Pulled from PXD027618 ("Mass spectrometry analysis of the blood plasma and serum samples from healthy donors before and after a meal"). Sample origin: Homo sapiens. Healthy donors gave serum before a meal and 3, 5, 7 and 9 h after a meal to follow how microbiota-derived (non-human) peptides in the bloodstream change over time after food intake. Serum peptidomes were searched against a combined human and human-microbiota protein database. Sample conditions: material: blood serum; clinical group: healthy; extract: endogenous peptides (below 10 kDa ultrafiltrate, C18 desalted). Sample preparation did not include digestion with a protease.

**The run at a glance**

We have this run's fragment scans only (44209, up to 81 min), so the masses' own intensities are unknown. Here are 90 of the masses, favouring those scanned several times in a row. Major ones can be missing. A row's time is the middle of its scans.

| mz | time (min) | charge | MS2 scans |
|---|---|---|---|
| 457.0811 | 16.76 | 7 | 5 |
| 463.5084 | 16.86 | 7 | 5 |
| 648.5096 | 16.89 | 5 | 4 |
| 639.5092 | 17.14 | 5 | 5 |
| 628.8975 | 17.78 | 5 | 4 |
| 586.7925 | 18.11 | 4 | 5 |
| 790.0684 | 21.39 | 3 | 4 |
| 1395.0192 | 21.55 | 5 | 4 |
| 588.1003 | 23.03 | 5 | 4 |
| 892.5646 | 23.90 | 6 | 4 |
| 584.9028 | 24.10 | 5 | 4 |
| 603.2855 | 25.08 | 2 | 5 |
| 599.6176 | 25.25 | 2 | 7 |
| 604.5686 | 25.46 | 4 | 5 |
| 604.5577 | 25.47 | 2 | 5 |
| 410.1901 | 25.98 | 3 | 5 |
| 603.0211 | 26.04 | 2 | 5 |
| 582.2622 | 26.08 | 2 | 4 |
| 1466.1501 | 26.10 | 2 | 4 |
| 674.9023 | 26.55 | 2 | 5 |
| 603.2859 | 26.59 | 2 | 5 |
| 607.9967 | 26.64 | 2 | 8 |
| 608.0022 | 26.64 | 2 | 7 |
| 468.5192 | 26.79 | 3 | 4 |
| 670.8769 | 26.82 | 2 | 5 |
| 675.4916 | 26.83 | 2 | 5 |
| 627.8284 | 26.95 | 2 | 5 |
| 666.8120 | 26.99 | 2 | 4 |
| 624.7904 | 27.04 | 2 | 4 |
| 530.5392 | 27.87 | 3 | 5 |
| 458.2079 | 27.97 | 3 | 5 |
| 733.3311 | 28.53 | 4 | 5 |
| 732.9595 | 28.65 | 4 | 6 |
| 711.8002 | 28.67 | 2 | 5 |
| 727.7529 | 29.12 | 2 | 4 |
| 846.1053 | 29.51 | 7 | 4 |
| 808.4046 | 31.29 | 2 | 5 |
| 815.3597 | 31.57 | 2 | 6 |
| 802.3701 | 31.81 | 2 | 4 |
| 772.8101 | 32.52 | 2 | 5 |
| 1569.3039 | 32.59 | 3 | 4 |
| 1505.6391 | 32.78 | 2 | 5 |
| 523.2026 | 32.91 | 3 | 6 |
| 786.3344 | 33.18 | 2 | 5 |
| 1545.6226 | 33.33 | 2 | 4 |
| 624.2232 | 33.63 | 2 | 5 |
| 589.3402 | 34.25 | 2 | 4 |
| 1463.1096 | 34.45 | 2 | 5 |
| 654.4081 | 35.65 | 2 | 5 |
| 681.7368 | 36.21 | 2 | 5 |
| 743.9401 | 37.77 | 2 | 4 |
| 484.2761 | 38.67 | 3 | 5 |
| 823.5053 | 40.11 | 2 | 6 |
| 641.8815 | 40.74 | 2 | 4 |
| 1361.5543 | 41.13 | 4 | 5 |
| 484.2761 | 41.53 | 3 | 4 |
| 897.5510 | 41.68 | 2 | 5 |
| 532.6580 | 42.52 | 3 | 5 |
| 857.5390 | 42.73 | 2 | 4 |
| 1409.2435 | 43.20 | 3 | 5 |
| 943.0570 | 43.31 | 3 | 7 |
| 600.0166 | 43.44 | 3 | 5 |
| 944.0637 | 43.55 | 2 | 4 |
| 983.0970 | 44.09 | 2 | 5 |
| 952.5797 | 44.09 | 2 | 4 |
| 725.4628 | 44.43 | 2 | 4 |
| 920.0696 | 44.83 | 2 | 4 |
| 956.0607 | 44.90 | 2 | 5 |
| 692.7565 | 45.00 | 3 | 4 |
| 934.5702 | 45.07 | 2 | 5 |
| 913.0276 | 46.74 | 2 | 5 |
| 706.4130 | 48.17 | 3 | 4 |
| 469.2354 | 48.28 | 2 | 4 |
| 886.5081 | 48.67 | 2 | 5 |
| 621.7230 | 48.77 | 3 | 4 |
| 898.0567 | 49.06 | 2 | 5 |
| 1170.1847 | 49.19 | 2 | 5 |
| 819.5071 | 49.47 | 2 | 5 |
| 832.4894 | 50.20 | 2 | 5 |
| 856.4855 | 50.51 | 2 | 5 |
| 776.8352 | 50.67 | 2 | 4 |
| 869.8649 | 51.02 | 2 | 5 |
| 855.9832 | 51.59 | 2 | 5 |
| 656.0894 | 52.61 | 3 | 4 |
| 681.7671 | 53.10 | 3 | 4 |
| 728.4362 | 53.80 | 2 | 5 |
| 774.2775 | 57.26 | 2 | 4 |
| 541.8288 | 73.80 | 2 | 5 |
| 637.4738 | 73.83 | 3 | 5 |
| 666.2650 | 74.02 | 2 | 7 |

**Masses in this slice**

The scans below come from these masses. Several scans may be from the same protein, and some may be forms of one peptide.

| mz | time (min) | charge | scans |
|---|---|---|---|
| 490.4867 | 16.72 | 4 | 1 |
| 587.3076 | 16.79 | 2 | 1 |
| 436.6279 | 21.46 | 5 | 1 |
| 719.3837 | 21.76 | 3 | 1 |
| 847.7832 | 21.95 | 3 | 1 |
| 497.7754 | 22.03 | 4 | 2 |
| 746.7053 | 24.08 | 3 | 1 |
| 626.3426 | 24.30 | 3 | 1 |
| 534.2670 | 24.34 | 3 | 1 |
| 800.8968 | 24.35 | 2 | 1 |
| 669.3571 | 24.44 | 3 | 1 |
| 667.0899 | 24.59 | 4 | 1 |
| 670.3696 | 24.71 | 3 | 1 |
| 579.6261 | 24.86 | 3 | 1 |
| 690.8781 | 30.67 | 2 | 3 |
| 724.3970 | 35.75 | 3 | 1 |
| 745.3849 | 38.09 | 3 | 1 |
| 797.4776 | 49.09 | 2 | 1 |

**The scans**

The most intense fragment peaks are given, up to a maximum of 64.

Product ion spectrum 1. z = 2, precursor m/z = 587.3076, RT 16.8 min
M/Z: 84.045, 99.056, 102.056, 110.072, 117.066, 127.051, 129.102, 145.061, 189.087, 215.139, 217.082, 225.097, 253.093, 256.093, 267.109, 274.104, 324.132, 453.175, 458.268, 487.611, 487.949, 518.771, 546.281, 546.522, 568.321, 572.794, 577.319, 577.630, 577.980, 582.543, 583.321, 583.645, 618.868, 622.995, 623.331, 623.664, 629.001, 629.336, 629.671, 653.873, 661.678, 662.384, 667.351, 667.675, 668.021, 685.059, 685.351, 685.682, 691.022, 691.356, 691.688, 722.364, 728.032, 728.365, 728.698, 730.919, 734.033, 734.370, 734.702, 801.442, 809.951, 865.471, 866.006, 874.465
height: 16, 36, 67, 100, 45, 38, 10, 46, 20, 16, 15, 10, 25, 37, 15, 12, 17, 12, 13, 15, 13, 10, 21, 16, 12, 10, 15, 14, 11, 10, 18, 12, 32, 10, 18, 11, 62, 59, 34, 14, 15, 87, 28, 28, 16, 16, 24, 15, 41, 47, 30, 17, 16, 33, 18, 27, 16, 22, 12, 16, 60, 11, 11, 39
Identified fragments: none
Peptide matches: no peptide assigned

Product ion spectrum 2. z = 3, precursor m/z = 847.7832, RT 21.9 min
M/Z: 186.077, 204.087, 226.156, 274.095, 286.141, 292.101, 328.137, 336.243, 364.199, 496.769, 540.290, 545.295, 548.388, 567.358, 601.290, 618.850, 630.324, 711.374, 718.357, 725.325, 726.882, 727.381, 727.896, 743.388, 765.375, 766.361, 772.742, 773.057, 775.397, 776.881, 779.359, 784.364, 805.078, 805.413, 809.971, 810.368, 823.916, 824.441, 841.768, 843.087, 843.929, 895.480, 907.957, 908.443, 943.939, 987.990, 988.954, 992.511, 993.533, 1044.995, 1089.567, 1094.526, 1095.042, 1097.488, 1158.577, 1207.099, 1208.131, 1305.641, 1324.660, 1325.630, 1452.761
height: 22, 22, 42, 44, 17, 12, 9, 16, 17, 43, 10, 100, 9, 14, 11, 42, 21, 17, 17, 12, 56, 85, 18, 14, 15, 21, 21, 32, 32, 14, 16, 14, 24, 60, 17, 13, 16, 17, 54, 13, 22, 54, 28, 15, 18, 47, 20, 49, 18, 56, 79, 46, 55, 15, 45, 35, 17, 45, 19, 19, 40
Identified fragments: 630.32 is y6; 727.38 is y7 +P; 364.20 is y7 2+; 895.48 is y9 +PA; 992.51 is y10 +P; 496.77 is y10 2+; 1089.57 is y11 +P; 545.30 is y11 2+; 1305.64 is y13 +SE; 987.99 is y19 2+; 1045.00 is y20 2+ +N; 1094.53 is y21 2+ +V; 1158.58 is y22 2+ +K; 1207.10 is y23 2+ +P; 805.08 is y23 3+; 226.16 is b2 +KP; 567.36 is b5 +KVN; 618.85 is b11 2+; 1452.76 is b13 +SE; 726.88 is b13 2+; 775.40 is b14 2+ +P; 823.92 is b15 2+ +P; 601.29 is y12-NH3 2+; 779.36 is y16-NH3 2+; 336.24 is b3-H2O; 718.36 is b13-NH3 2+; 841.77 is p-H2O 3+; 805.41 is y23 3+ iso1
Peptide matches:
  KPKVNPFRPGDSEPPPAPGAQRAQ	good
From: Zyxin (ZYX, Q15942)

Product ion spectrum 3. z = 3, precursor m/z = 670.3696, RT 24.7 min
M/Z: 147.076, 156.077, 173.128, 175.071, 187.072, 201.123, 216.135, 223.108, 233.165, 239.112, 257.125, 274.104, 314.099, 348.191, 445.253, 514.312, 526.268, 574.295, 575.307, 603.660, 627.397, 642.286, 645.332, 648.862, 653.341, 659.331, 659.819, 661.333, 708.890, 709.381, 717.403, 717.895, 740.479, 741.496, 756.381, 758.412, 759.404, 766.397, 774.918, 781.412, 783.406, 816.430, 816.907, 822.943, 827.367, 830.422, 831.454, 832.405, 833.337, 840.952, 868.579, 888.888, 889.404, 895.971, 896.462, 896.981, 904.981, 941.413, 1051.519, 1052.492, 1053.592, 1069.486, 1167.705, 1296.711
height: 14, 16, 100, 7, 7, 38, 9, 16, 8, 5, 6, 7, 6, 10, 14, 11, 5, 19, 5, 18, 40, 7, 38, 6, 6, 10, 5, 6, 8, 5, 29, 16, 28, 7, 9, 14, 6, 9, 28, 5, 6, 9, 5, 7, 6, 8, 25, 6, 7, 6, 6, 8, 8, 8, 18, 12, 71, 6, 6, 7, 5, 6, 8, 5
Identified fragments: 514.31 is y4; 627.40 is y5 +L; 740.48 is y6 +I; 868.58 is y7 +K; 1167.71 is y10 +NAN; 648.86 is y11 2+ +E; 717.40 is y12 2+ +H; 774.92 is y13 2+ +D; 831.45 is y14 2+ +L; 904.98 is y15 2+ +F; 201.12 is b2 +TV; 348.19 is b3 +F; 708.89 is y12-NH3 2+; 766.40 is y13-NH3 2+; 822.94 is y14-NH3 2+; 895.97 is y15-H2O 2+; 896.46 is y15-NH3 2+; 173.13 is a2
Peptide matches:
  TVFLDHENANKILNRPK	firm
From: Coagulation factor IX (F9, P00740)

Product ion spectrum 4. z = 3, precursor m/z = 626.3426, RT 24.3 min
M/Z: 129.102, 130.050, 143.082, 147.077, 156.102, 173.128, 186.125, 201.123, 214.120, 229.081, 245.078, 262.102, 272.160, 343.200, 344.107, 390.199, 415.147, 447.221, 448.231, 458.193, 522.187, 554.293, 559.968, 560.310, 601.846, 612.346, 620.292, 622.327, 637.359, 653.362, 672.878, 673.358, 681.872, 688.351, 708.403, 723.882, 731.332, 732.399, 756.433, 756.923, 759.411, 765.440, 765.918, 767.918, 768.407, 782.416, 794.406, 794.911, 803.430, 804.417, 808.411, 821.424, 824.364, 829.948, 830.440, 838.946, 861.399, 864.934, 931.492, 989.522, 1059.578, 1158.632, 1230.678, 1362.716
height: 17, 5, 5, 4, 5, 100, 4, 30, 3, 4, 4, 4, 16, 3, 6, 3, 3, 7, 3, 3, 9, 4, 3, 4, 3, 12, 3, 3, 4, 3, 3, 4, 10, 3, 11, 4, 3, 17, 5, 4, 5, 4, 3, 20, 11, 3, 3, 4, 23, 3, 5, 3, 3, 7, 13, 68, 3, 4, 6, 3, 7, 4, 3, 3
Identified fragments: 262.10 is y2 +NE; 390.20 is y3 +K; 447.22 is y4 +G; 560.31 is y5 +L; 688.35 is y6 +Q; 931.49 is y8 +KD; 1059.58 is y9 +K; 1158.63 is y10 +V; 653.36 is y11 2+ +F; 1362.72 is y12 +G; 681.87 is y12 2+; 732.40 is y13 2+ +T; 767.92 is y14 2+ +A; 803.43 is y15 2+ +A; 838.95 is y16 2+ +A; 201.12 is b2 +SI; 272.16 is b3 +A; 343.20 is b4 +A; 130.05 is y1-H2O; 245.08 is y2-NH3; 672.88 is y12-H2O 2+; 673.36 is y12-NH3 2+; 723.88 is y13-NH3 2+; 759.41 is y14-NH3 2+; 794.91 is y15-NH3 2+; 829.95 is y16-H2O 2+; 830.44 is y16-NH3 2+; 554.29 is b7-H2O; 173.13 is a2; 143.08 is int. AA; 186.13 is int. GK; 214.12 is int. AAA
Peptide matches:
  SIAAATGFVKKDQLGKNE	firm
From: Alpha-synuclein (SNCA, P37840)

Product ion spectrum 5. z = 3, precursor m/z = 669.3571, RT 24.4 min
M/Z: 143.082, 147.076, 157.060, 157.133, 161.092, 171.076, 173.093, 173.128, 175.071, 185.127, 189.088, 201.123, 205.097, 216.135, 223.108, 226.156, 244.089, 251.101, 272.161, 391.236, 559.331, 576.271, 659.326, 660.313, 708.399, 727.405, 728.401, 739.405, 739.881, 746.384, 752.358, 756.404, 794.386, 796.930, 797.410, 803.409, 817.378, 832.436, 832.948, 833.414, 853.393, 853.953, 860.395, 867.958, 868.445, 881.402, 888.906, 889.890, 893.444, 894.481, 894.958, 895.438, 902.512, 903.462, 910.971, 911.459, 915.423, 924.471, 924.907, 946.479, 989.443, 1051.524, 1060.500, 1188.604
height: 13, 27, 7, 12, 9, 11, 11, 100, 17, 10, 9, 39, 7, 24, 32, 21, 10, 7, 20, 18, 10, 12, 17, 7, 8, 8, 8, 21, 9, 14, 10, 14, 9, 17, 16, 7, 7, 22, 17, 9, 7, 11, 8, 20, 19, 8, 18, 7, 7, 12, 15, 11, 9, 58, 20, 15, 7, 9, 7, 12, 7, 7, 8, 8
Relative to scan 4, this peptide measures about 129.04 Da heavier. Shared peaks include scan 4's b2 and b3. Shifted by that mass, divided by the ion's charge: that scan's y4 to 576.27 (y5 here), y9 to 1188.60 (y10 here), y12 2+ to 746.38 (y13 2+ here), y13 2+ to 796.93 (y14 2+ here), y14 2+ to 832.44 (y15 2+ here).
Identified fragments: 576.27 is y5; 1188.60 is y10; 746.38 is y13 2+ +GFV; 796.93 is y14 2+ +T; 832.44 is y15 2+ +A; 867.96 is y16 2+ +A; 903.46 is y17 2+ +A; 201.12 is b2 +SI; 272.16 is b3 +A; 915.42 is y8-NH3; 894.48 is y17-H2O 2+; 894.96 is y17-NH3 2+; 173.13 is a2
Peptide matches:
  SIAAATGFVKKDQLGKNEE	good
From: Alpha-synuclein (SNCA, P37840)

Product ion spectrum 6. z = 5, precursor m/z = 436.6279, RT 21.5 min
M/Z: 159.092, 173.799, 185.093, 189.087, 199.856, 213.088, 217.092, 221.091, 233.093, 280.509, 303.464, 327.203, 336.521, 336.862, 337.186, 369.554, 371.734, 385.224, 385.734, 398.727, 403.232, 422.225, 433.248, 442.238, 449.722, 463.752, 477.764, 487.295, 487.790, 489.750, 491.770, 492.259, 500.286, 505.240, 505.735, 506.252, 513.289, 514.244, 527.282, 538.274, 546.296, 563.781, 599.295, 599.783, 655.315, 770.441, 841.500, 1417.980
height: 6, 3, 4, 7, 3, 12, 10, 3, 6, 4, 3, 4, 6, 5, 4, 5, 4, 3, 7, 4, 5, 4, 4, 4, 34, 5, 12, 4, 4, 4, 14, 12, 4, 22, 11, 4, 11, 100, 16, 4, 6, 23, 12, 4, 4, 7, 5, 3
Identified fragments: 655.32 is y5; 449.72 is y7 2+ +SR; 514.24 is y8 2+ +E; 563.78 is y9 2+ +V; 599.30 is y10 2+ +A; 770.44 is b7; 385.73 is b7 2+; 491.77 is b9 2+ +PD; 527.28 is b10 2+ +A; 505.24 is y8-H2O 2+; 505.74 is y8-NH3 2+; 189.09 is a2; 185.09 is int. PD-CO; 213.09 is int. PD
Peptide matches:
  SEVRKAVPDAVESRYSRTE	good
From: Platelet endothelial cell adhesion molecule (PECAM1, P16284)

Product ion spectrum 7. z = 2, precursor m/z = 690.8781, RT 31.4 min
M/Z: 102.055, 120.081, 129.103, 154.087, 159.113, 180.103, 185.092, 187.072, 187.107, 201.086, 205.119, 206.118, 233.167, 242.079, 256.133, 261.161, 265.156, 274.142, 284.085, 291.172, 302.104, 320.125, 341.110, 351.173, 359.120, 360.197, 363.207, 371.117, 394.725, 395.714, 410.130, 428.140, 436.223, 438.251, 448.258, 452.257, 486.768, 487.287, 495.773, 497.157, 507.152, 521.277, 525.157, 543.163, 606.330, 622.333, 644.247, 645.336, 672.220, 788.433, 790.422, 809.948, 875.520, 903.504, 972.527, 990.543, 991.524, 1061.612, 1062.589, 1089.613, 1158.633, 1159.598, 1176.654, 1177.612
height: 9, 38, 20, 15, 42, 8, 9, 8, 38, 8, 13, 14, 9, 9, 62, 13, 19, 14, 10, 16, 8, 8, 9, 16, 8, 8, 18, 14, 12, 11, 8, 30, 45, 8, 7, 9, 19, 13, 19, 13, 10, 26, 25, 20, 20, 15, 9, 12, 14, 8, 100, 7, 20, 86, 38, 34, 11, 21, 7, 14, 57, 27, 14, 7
Identified fragments: 205.12 is y2 +VS; 185.09 is b2 +[Acetyl]-AA; 438.25 is b4 +PR; 622.33 is b6 +PS; 360.20 is b7 2+ +P; 790.42 is b8 +A; 395.71 is b8 2+; 903.50 is b9 +I; 452.26 is b9 2+; 990.54 is b10 +S; 495.77 is b10 2+; 1089.61 is b11 +V; 1176.65 is b12 +S; 187.11 is y2-H2O; 274.14 is y3-H2O; 972.53 is b10-H2O; 486.77 is b10-H2O 2+; 1158.63 is b12-H2O; 1061.61 is a11
Peptide matches:
  [Acetyl]-AAPRPSPAISVSVS	firm
From: Zyxin (ZYX, Q15942)

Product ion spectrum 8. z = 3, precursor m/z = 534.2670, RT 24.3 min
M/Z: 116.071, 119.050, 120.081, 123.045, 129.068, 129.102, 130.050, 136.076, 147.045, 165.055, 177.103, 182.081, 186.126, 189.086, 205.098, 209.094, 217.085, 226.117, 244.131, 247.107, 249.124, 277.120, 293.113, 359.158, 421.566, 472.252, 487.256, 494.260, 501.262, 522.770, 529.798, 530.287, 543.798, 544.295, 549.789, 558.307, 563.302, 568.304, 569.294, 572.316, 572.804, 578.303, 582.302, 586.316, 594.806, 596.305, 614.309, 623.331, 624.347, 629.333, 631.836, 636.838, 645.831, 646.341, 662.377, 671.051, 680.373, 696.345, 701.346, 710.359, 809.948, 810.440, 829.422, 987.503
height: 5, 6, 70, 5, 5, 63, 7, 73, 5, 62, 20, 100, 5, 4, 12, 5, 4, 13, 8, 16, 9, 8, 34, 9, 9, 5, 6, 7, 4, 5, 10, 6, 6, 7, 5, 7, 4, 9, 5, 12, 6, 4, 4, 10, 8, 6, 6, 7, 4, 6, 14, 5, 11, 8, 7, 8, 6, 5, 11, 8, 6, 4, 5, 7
Identified fragments: 182.08 is y1 +Y; 244.13 is b2 +DK; 359.16 is b3 +D; 487.26 is b4 +K; 586.32 is b5 +V; 701.35 is b6 +D; 987.50 is b9 +KSA; 494.26 is b9 2+; 543.80 is b10 2+ +V; 645.83 is b12 2+ +GF; 710.36 is b13 2+ +E; 293.11 is y2-H2O; 226.12 is b2-H2O; 568.30 is b5-H2O; 569.29 is b5-NH3; 563.30 is b11-H2O 2+; 636.84 is b12-H2O 2+; 177.10 is int. GF-CO; 205.10 is int. GF; 249.12 is int. FE-CO; 277.12 is int. FE; 120.08 is immonium F; 136.08 is immonium Y; 544.30 is b10 2+ iso1
Peptide matches:
  DKDKVDKSAVGFEY	firm
From: Src substrate cortactin (CTTN, Q14247)

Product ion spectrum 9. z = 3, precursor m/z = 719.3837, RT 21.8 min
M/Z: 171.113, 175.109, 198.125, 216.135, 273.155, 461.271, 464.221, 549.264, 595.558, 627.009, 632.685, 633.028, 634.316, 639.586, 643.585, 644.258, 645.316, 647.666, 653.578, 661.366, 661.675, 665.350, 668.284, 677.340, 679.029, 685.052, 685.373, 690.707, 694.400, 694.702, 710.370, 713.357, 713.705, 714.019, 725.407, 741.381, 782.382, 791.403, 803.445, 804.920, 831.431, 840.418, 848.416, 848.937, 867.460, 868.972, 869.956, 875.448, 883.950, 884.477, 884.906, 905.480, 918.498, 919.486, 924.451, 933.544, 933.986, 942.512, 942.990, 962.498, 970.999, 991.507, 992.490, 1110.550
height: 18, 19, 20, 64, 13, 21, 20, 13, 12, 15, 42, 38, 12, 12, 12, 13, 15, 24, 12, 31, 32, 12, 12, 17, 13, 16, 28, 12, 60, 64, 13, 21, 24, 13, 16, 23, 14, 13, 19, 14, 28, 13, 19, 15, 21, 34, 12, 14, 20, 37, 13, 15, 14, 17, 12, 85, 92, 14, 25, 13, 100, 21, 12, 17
Identified fragments: 175.11 is y2 +VG; 461.27 is y5 +KSA; 918.50 is y9; 868.97 is y17 2+; 942.51 is y18 2+ +F; 971.00 is y19 2+ +G; 216.14 is b2 +SK; 273.16 is b3 +G; 1110.55 is b11; 677.34 is b13 2+ +KD; 741.38 is b14 2+ +K; 991.51 is b19 2+; 831.43 is y16-H2O 2+; 933.99 is y18-NH3 2+; 962.50 is y19-NH3 2+; 198.13 is b2-H2O; 713.71 is p-NH3 3+
Peptide matches:
  SKGFGGKYGIDKDKVDKSAVG	good
From: Src substrate cortactin (CTTN, Q14247)

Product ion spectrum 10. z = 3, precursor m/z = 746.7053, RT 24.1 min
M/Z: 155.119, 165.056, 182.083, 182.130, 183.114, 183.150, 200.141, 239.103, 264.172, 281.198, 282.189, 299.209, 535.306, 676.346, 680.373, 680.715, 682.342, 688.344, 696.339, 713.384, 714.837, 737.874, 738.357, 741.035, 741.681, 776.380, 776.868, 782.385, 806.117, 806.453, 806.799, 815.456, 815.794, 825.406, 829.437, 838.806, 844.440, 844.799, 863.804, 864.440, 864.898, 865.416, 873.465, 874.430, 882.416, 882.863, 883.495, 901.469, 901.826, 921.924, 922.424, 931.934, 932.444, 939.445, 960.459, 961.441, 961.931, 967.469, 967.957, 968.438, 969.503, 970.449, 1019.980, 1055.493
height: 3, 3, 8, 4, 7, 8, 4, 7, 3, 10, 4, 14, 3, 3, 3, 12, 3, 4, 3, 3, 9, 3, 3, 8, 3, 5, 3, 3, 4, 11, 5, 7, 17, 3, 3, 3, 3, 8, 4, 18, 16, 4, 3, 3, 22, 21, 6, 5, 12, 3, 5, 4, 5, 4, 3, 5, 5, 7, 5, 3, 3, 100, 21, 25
Identified fragments: 714.84 is y13 2+; 921.92 is y17 2+; 970.45 is y18 2+ +P; 1019.98 is y19 2+ +V; 1055.49 is y20 2+ +A; 200.14 is b2 +KA; 299.21 is b3 +V; 961.44 is y18-H2O 2+; 961.93 is y18-NH3 2+; 182.13 is b2-H2O; 183.11 is b2-NH3; 281.20 is b3-H2O; 865.42 is b16-NH3 2+; 741.04 is p-NH3 3+; 922.42 is y17 2+ iso1
Peptide matches:
  KAVPDAVESRYSRTEGSLDGT	good
From: Platelet endothelial cell adhesion molecule (PECAM1, P16284)

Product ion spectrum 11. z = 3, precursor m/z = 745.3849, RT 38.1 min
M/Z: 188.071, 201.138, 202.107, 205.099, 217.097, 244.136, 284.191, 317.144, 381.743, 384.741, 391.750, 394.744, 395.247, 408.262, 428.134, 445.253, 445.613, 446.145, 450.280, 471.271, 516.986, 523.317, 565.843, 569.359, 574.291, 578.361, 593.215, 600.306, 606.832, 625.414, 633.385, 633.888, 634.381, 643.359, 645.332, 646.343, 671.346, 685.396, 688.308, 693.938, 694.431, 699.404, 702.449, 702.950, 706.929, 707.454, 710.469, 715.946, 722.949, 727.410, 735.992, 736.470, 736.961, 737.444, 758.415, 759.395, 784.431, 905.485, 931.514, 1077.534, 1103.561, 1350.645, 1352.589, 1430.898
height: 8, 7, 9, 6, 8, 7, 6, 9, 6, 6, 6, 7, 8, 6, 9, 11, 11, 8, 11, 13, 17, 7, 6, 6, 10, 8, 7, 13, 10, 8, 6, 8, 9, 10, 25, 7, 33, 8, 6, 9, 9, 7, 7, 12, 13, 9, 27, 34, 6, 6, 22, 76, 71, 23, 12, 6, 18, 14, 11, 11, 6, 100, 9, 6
Identified fragments: 931.51 is y17 2+; 1350.65 is b13; 244.14 is y2-H2O
Peptide matches:
  GEEGELAPPEDLLGRPQALSR	speculative
  AKDREIATLQEQLMTSEATV	speculative
The fragments do not clearly separate these candidates.
From: Reticulophagy regulator 2 (RETREG2, Q8NC44), if the peptide is right

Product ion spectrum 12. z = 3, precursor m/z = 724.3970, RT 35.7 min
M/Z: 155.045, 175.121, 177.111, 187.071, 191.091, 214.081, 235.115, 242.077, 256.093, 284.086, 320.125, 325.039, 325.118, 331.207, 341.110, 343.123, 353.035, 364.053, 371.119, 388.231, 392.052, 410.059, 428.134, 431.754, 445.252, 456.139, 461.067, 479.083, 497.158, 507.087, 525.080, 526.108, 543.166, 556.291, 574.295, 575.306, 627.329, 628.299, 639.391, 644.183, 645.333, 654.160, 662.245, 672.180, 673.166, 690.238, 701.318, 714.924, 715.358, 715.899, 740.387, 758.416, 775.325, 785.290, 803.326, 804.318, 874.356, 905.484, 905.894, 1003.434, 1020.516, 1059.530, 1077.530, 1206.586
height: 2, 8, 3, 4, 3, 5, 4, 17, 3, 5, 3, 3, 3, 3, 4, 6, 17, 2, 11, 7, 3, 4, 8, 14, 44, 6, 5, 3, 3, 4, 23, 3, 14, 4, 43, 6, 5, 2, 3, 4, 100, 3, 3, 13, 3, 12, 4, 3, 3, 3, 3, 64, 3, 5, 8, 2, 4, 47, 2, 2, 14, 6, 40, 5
Identified fragments: none
Peptide matches: not identified

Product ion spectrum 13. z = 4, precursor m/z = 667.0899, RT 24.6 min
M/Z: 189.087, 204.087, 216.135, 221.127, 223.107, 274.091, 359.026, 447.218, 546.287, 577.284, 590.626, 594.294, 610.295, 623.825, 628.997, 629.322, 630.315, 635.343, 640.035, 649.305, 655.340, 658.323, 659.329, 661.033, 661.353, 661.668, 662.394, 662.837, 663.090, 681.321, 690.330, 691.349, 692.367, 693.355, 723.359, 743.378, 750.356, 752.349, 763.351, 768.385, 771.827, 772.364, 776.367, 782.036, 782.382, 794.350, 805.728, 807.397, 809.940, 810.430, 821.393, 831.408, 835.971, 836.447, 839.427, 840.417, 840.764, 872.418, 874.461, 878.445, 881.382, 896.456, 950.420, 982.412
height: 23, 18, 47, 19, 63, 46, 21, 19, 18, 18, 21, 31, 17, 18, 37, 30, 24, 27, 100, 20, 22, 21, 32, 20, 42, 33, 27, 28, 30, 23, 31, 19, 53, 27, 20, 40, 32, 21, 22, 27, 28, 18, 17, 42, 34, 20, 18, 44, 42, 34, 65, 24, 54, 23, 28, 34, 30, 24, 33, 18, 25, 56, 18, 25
Identified fragments: 635.34 is y6; 692.37 is y7 +G; 839.43 is y8 +F; 896.46 is y9 +G; 655.34 is b6; 690.33 is b12 2+; 821.39 is b14 2+ +YV; 590.63 is b15 3+ +K; 807.40 is b22 3+; 840.42 is b23 3+ +V; 681.32 is b12-H2O 2+; 763.35 is b13-NH3 2+; 662.84 is p-NH3 4+; 663.09 is p-NH3 4+ iso1
Peptide matches:
  [Gln->pyro-Glu]-QGKTEKHESQKDYVKGFGGKFGVQ	good
From: Src substrate cortactin (CTTN, Q14247)

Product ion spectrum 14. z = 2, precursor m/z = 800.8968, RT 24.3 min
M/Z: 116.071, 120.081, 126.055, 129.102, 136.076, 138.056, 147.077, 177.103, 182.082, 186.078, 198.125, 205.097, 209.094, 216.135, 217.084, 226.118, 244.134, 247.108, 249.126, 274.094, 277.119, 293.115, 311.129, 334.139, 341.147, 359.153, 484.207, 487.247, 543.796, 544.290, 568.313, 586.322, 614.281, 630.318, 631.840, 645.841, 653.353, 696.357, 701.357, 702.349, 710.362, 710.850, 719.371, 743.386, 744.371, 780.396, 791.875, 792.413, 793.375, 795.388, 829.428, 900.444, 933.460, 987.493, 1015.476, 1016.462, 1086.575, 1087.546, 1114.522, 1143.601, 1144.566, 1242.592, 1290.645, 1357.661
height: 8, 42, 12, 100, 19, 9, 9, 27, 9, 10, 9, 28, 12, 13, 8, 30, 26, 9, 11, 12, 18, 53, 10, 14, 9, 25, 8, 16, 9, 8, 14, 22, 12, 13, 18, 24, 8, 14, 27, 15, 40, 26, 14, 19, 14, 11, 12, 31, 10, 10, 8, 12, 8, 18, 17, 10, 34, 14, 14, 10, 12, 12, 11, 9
Same neutral mass as scan 8, in a different charge state and at about the same time. Recurring here: scan 8's b4, b5, b6, b9, b10 2+, b12 2+, b13 2+ and y1.
Identified fragments: 182.08 is y1 +Y; 311.13 is y2 +E; 614.28 is y5 +VGF; 900.44 is y8 +KSA; 1015.48 is y9 +D; 1114.52 is y10 +V; 1357.66 is y12 +DK; 743.39 is y13 2+ +K; 244.13 is b2 +DK; 359.15 is b3 +D; 487.25 is b4 +K; 586.32 is b5 +V; 701.36 is b6 +D; 829.43 is b7 +K; 987.49 is b9 +SA; 1086.58 is b10 +V; 543.80 is b10 2+; 1143.60 is b11 +G; 1290.65 is b12 +F; 645.84 is b12 2+; 710.36 is b13 2+ +E; 293.12 is y2-H2O; 226.12 is b2-H2O; 341.15 is b3-H2O; 568.31 is b5-H2O; 216.14 is a2; 791.88 is p-H2O 2+; 177.10 is int. GF-CO; 205.10 is int. GF; 249.13 is int. FE-CO; 277.12 is int. FE; 334.14 is int. GFE; 120.08 is immonium F; 136.08 is immonium Y
Peptide matches:
  DKDKVDKSAVGFEY	firm
From: Src substrate cortactin (CTTN, Q14247)

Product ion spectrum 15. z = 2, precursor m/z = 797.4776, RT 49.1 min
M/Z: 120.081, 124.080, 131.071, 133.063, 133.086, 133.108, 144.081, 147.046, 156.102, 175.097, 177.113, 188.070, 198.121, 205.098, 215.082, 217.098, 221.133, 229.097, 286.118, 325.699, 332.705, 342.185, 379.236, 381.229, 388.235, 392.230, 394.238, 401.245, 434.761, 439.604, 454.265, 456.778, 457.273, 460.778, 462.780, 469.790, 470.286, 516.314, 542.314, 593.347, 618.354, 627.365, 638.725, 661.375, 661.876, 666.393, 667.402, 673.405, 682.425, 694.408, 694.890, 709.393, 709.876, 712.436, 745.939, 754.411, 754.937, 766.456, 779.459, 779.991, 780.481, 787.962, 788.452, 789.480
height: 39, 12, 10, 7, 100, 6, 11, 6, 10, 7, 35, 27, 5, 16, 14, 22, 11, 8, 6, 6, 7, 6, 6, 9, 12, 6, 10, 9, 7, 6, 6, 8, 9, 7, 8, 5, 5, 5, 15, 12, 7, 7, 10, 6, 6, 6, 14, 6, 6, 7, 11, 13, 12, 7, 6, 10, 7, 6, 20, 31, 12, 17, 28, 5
Identified fragments: none
Peptide matches: no reliable match

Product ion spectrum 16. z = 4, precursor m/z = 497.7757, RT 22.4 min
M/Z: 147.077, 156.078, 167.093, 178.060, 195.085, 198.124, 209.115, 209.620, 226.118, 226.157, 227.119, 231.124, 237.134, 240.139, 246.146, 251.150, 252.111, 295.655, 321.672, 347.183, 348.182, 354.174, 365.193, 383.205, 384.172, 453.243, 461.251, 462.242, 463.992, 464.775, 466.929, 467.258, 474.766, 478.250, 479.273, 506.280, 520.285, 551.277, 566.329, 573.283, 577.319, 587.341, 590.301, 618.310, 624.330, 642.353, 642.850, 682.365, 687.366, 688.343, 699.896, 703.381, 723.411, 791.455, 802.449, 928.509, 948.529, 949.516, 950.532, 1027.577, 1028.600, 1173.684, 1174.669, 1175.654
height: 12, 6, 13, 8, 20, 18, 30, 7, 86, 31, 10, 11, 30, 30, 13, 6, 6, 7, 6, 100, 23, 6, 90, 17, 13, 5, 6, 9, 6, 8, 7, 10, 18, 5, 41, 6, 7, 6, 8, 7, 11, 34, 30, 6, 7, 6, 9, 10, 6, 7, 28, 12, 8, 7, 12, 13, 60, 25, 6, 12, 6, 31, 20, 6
Identified fragments: 147.08 is y1 +Q; 246.15 is y2 +V; 383.21 is y3 +H; 723.41 is y6 +VQL; 948.53 is y8 +PQ; 474.77 is y8 2+; 1173.68 is y10 +PK; 587.34 is y10 2+; 699.90 is y12 2+ +PQ; 466.93 is y12 3+; 237.13 is b2 +HV; 365.19 is b3 +Q; 462.24 is b4 +P; 590.30 is b5 +Q; 295.66 is b5 2+; 687.37 is b6 +P; 642.85 is y11-NH3 2+; 347.18 is b3-H2O; 573.28 is b5-NH3; 624.33 is b11-H2O 2+; 198.12 is int. QP-CO; 226.12 is int. QP; 251.15 is int. LH; 354.17 is int. QPQ; 453.24 is int. VQPQ; 566.33 is int. PQVQL; 227.12 is int. QP iso1
Peptide matches:
  HVQPQPQPKPQVQLHVQ	firm
From: Zyxin (ZYX, Q15942)

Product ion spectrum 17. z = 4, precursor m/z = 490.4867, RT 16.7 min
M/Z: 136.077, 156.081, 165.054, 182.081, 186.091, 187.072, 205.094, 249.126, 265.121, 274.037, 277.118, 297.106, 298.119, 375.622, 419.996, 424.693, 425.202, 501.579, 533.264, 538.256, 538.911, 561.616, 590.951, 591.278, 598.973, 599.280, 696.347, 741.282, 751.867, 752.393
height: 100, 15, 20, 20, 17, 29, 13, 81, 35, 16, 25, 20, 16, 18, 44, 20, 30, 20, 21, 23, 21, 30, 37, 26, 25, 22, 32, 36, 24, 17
Identified fragments: 182.08 is y1 +Y; 297.11 is y2 +D; 425.20 is y3 +K; 424.69 is y7 2+; 696.35 is y12 2+; 561.62 is y14 3+ +YQ; 277.12 is b2 +FE; 751.87 is y13-NH3 2+; 249.13 is a2; 136.08 is immonium Y
Peptide matches:
  FEYQGKTEKHASQKDY	good
From: Src substrate cortactin (CTTN, Q14247)

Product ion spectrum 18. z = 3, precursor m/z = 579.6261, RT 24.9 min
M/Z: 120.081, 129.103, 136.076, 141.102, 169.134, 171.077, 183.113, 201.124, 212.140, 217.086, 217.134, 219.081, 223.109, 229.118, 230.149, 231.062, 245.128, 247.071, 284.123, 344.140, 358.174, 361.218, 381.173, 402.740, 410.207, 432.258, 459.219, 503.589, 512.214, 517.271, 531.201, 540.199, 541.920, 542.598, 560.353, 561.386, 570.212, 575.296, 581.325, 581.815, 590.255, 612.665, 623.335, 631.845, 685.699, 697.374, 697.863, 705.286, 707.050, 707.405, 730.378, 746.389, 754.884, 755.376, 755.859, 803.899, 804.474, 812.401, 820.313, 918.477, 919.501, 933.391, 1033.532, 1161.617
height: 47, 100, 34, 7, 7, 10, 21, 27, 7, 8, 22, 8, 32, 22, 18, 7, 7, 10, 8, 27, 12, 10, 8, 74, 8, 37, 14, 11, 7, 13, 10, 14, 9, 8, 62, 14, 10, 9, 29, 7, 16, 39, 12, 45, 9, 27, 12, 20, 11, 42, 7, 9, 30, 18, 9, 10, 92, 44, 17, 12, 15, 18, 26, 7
Identified fragments: 361.22 is y3 +RVS; 432.26 is y4 +A; 560.35 is y5 +K; 804.47 is y7 +PF; 402.74 is y7 2+; 919.50 is y8 +D; 1033.53 is y9 +N; 517.27 is y9 2+; 1161.62 is y10 +K; 581.33 is y10 2+; 631.85 is y11 2+ +T; 697.37 is y12 2+ +M; 754.88 is y13 2+ +D; 503.59 is y13 3+; 812.40 is y14 2+ +D; 229.12 is b2 +LD; 344.14 is b3 +D; 933.39 is b8; 623.34 is y11-NH3 2+; 201.12 is a2; 212.14 is int. TK-H2O; 217.13 is int. PF-CO; 230.15 is int. TK; 231.06 is int. DD; 245.13 is int. PF; 358.17 is int. KND; 459.22 is int. TKND; 120.08 is immonium F
Peptide matches:
  LDDMTKNDPFKARVS	firm
From: Zyxin (ZYX, Q15942)

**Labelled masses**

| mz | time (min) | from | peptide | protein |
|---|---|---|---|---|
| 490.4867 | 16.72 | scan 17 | FEYQGKTEKHASQKDY | CTTN |
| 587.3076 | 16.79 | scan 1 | unknown | - |
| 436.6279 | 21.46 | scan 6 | SEVRKAVPDAVESRYSRTE | PECAM1 |
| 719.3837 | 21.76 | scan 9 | SKGFGGKYGIDKDKVDKSAVG | CTTN |
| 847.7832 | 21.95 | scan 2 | KPKVNPFRPGDSEPPPAPGAQRAQ | ZYX |
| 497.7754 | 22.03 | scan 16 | HVQPQPQPKPQVQLHVQ | ZYX |
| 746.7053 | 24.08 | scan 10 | KAVPDAVESRYSRTEGSLDGT | PECAM1 |
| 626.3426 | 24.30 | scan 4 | SIAAATGFVKKDQLGKNE | SNCA |
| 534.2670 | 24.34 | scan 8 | DKDKVDKSAVGFEY | CTTN |
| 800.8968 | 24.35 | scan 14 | DKDKVDKSAVGFEY | CTTN |
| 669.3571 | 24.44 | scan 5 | SIAAATGFVKKDQLGKNEE | SNCA |
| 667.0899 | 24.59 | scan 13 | [Gln->pyro-Glu]-QGKTEKHESQKDYVKGFGGKFGVQ | CTTN |
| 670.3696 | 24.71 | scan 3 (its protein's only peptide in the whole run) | TVFLDHENANKILNRPK | F9 (rests on one peptide) |
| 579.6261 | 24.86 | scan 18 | LDDMTKNDPFKARVS | ZYX |
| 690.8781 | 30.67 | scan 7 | [Acetyl]-AAPRPSPAISVSVS | ZYX |
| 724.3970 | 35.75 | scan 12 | unknown | - |
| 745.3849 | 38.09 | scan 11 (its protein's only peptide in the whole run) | GEEGELAPPEDLLGRPQALSR (only a guess) | RETREG2, if the peptide is right (rests on one peptide) |
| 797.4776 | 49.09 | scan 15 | unknown | - |

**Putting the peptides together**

- Scans 2, 7, 16 and 18: 4 peptides of Zyxin (ZYX, Q15942). These scans cover residues 2-15, 33-56, 155-169 and 223-239 of its 572 residues.
- Scans 4 and 5: 2 peptides of Alpha-synuclein (SNCA, P37840). These scans cover residues 87-105 of its 140 residues.
- Scans 6 and 10: 2 peptides of Platelet endothelial cell adhesion molecule (PECAM1, P16284). These scans cover residues 714-738 of its 738 residues.
- Scans 8, 9, 13, 14 and 17: 4 peptides of Src substrate cortactin (CTTN, Q14247). These scans cover residues 139-154 and 192-239 of its 550 residues.